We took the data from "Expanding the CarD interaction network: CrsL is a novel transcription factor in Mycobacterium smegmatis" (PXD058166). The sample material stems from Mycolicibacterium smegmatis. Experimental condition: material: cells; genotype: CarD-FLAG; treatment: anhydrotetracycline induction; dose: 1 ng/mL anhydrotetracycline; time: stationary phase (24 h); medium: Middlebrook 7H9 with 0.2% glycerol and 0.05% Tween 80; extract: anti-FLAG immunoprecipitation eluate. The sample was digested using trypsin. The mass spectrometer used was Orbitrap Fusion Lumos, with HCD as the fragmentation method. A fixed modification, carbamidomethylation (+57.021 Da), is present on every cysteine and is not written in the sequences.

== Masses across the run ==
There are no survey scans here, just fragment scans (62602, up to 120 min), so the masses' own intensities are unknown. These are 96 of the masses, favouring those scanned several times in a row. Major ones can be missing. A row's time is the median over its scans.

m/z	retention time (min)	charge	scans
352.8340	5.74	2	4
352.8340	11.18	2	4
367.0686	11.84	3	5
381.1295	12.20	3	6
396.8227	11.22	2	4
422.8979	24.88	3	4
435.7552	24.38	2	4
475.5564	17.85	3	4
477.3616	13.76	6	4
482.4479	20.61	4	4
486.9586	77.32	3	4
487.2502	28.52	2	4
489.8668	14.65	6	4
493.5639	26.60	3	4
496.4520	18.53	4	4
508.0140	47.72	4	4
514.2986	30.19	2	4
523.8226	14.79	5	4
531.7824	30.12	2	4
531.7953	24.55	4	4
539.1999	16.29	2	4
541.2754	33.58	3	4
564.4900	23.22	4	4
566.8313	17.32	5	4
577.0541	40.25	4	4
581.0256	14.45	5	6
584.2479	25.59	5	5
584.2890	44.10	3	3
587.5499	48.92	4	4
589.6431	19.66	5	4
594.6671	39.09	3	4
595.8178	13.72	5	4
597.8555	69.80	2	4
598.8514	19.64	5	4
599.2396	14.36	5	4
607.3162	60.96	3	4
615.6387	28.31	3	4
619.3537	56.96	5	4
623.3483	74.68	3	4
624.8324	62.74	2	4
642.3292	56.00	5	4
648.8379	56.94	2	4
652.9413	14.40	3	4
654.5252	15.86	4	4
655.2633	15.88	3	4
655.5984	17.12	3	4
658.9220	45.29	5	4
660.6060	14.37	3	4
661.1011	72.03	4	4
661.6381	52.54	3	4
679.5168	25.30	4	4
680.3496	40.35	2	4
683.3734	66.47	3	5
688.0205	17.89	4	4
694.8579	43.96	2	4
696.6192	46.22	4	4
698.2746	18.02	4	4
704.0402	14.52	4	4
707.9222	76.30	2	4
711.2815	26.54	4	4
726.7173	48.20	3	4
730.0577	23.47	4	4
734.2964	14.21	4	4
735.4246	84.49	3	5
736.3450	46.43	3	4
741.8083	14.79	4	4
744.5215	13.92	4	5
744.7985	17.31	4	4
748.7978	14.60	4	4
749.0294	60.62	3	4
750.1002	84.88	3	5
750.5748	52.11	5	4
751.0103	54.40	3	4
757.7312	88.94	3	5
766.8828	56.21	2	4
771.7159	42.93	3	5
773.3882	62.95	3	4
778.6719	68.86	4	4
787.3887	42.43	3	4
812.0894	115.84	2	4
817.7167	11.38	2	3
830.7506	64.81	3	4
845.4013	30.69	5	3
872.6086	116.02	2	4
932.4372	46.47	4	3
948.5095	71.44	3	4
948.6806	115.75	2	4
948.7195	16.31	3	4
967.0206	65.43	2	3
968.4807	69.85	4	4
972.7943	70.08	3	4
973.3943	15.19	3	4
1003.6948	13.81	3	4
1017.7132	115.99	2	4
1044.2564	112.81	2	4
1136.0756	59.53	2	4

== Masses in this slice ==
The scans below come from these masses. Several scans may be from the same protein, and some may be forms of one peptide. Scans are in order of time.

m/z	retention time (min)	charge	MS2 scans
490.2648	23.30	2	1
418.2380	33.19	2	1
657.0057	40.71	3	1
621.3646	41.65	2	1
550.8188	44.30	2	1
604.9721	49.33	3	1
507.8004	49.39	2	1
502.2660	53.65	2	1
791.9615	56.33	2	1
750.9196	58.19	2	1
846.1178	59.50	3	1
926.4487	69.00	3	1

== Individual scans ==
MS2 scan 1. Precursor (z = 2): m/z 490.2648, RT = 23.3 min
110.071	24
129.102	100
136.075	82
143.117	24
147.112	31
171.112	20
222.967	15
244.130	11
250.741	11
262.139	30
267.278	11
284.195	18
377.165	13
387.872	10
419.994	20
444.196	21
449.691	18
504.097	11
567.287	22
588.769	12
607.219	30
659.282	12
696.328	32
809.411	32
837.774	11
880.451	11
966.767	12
Annotation:
- 136.08: Y immonium
- 809.41: y(7)
- 696.33: y(6)
- 143.12: a(2)
- 567.29: y(5)
- 171.11: b(2)
- 284.20: b(3)
- 880.45: y(8)
Sequences that fit:
1. VALETYGAR (confidence 0.99)
Protein: Transcriptional regulator, GntR family protein (MSMEG_4042, A0QZJ0)

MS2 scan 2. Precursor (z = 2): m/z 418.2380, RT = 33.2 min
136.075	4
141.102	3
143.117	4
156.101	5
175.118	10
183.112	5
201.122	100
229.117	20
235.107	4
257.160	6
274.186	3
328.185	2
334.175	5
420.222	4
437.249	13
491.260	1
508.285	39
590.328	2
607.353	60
Annotation:
- 201.12: a(2)
- 607.35: y(5)
- 508.29: y(4)
- 229.12: b(2)
- 437.25: y(3)
- 175.12: y(1)
- 257.16: y(2)-17
- 334.18: internal-VAY
- 420.22: y(3)-17
- 235.11: internal-AY
- 136.08: Y immonium
- 274.19: y(2)
- 328.19: b(3)
- 590.33: y(5)-17
- 491.26: y(4)-17
Sequences that fit:
1. DIVAYVR (confidence 0.95)
Protein: Cytochrome bc1 complex cytochrome c subunit (qcrC, I7FPH1)

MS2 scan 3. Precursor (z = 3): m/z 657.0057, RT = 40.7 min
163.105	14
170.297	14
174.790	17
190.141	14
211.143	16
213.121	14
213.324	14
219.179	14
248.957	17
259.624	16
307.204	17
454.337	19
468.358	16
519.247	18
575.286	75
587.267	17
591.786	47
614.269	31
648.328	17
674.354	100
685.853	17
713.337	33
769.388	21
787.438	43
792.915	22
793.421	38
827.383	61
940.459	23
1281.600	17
Annotation:
- 674.35: y(6)
- 575.29: y(5)
- 827.38: b(7)
- 591.79: b(10)^2+
- 787.44: y(7)
- 713.34: b(6)
- 614.27: b(5)
- 940.46: b(8)
- 519.25: b(9)-17^2+
- 648.33: b(11)^2+
Sequences that fit:
1. RNDPMVNINQLVANNTR (confidence 0.90)
Protein: Secreted antigen 85-C FbpC (fbpC, I7G354)

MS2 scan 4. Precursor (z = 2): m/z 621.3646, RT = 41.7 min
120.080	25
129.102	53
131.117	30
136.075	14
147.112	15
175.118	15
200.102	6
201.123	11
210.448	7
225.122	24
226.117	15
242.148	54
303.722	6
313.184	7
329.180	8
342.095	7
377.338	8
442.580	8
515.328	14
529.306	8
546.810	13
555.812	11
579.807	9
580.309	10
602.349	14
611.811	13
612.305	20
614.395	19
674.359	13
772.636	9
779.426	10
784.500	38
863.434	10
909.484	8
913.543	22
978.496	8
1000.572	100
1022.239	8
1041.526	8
Annotation:
- 1000.57: y(9)
- 242.15: b(2)
- 784.50: y(7)
- 225.12: b(2)-17
- 913.54: y(8)
- 614.40: y(5)
- 175.12: y(1)
- 515.33: y(4)
- 555.81: y(10)-18^2+
- 329.18: b(3)
Sequences that fit:
1. LQSEGLVQLVR (confidence 0.99)
Protein: Transcriptional regulator, GntR family protein (MSMEG_4042, A0QZJ0)

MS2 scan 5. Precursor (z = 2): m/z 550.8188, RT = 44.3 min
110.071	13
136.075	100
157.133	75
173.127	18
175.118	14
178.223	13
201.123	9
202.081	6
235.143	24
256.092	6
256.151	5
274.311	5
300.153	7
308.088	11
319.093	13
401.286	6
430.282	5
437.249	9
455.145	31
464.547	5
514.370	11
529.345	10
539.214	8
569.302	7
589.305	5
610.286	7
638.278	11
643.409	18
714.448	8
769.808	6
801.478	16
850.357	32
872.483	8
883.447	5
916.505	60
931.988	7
Annotation:
- 157.13: a(2)
- 916.51: y(8)
- 643.41: y(5)
- 801.48: y(7)
- 175.12: y(1)
- 514.37: y(4)
- 714.45: y(6)
- 300.15: b(3)
- 401.29: y(3)
Sequences that fit:
1. AIDSAELLLR (confidence 0.99)
Protein: DNA helicase (MSMEI_1217, I7FFQ2)

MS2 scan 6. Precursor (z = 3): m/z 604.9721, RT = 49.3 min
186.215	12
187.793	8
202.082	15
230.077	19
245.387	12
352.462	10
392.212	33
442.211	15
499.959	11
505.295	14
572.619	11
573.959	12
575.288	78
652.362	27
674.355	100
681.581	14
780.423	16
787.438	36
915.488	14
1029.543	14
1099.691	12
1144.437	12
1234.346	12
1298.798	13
Compared with scan 3, the neutral mass is about 156.10 Da lighter. Recurring here: that scan's y(5), y(6) and y(7).
Annotation:
- 674.36: y(6)
- 575.29: y(5)
- 787.44: y(7)
- 230.08: b(2)
- 442.21: internal-PMVN
- 202.08: a(2)
- 915.49: y(8)
- 1029.54: y(9)
Sequences that fit:
1. NDPMVNINQLVANNTR (confidence 0.90)
Protein: Secreted antigen 85-C FbpC (fbpC, I7G354)

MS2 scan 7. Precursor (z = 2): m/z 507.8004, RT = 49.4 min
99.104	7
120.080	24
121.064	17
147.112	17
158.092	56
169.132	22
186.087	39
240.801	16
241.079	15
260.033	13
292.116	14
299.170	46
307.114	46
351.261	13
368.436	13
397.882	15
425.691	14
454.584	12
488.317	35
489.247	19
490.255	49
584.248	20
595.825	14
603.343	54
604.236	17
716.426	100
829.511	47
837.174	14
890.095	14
Annotation:
- 716.43: y(6)
- 158.09: a(2)
- 603.34: y(5)
- 829.51: y(7)
- 299.17: b(3)
- 186.09: b(2)
- 488.32: y(4)
Sequences that fit:
1. NALLDLSLR (confidence 0.99)
Protein: DNA helicase (MSMEI_1217, I7FFQ2)

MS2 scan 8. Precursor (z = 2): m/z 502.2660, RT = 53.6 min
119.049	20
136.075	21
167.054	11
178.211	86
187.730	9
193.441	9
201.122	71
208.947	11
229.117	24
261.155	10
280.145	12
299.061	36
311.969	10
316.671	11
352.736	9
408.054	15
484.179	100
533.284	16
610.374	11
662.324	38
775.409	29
Annotation:
- 201.12: a(2)
- 662.32: y(5)
- 775.41: y(6)
- 229.12: b(2)
- 533.28: y(4)
Sequences that fit:
1. DLIENMLR (confidence 0.80)
2. another sequence or form (confidence 0.20)
Protein: DNA helicase (MSMEI_1217, I7FFQ2), if the peptide is right

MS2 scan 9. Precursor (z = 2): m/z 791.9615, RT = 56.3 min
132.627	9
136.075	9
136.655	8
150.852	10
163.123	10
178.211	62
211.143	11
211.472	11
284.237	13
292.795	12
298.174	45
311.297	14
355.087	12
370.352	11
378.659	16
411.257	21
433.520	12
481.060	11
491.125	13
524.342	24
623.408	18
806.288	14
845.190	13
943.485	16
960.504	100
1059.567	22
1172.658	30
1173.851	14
Annotation:
- 960.50: y(9)
- 298.17: b(3)
- 1172.66: y(11)
- 524.34: b(5)
- 1059.57: y(10)
- 411.26: b(4)
- 623.41: b(6)
- 943.49: y(9)-17
- 211.14: internal-PL
Sequences that fit:
1. SPLILVPVSLSTSNR (confidence 0.90)
Protein: DNA helicase (MSMEI_1217, I7FFQ2)

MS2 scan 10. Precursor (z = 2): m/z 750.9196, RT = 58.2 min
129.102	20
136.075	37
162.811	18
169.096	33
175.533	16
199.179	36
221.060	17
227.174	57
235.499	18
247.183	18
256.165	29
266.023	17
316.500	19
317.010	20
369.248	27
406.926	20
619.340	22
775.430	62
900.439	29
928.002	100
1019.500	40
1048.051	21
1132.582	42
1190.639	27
Annotation:
- 775.43: y(7)
- 227.17: b(2)
- 1132.58: y(10)
- 1019.50: y(9)
- 199.18: a(2)
- 256.17: internal-LAA
- 369.25: b(4)
- 129.10: y(1)-18
Sequences that fit:
1. LLAALDEPDGLFVK (confidence 0.90)
Protein: DNA helicase (MSMEI_1217, I7FFQ2)

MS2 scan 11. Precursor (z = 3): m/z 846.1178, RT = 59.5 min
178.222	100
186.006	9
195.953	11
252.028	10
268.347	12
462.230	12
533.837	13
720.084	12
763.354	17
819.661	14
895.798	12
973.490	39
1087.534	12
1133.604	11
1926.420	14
Annotation:
- 973.49: y(9)
- 763.35: y(7)
- 1087.53: y(10)
- 462.23: y(4)
Sequences that fit:
1. VAKLPTQLIDPSWNPLVSDDATR (confidence 0.60)
2. another sequence or form (confidence 0.40)
Protein: DNA helicase (MSMEI_1217, I7FFQ2), if the peptide is right

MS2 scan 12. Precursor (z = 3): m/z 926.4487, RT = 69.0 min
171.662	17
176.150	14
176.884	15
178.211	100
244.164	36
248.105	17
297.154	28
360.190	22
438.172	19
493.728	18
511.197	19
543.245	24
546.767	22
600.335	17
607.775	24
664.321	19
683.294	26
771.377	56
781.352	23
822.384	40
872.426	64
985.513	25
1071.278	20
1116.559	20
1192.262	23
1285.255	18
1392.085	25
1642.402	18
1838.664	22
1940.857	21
Annotation:
- 872.43: y(8)
- 771.38: y(7)
- 244.16: y(2)
- 297.15: internal-PAQ
- 985.51: y(9)
- 1116.56: y(10)
Sequences that fit:
1. YAPDLGDANPAQIYTAMLTGPQNMPK (confidence 0.60)
2. another sequence or form (confidence 0.40)
Protein: Cytochrome bc1 complex cytochrome c subunit (qcrC, I7FPH1), if the peptide is right

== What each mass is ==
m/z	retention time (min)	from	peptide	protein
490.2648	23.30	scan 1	VALETYGAR	Transcriptional regulator, GntR family protein (A0QZJ0)
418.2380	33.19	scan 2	DIVAYVR	qcrC
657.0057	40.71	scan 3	RNDPMVNINQLVANNTR	fbpC
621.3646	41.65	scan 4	LQSEGLVQLVR	Transcriptional regulator, GntR family protein (A0QZJ0)
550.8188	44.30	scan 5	AIDSAELLLR	DNA helicase (I7FFQ2)
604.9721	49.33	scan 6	NDPMVNINQLVANNTR	fbpC
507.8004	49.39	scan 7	NALLDLSLR	DNA helicase (I7FFQ2)
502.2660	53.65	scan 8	DLIENMLR (uncertain)	DNA helicase (I7FFQ2), if the peptide is right
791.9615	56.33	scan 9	SPLILVPVSLSTSNR	DNA helicase (I7FFQ2)
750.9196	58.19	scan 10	LLAALDEPDGLFVK	DNA helicase (I7FFQ2)
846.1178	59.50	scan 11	VAKLPTQLIDPSWNPLVSDDATR (uncertain)	DNA helicase (I7FFQ2), if the peptide is right
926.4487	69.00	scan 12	YAPDLGDANPAQIYTAMLTGPQNMPK (uncertain)	qcrC, if the peptide is right

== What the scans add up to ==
- Scans 1 and 4: 2 peptides of Transcriptional regulator, GntR family protein (MSMEG_4042, A0QZJ0). These scans cover residues 59-69 and 91-99 of its 252 residues.
- Scans 3 and 6: 2 peptides of Secreted antigen 85-C FbpC (fbpC, I7G354). These scans cover residues 236-252 of its 339 residues.
- Scans 5, 7, 9 and 10: 4 peptides of DNA helicase (MSMEI_1217, I7FFQ2). These scans cover residues 117-126, 562-570, 692-706 and 1665-1678 of its 2122 residues. Scans 8 and 11 may belong here too.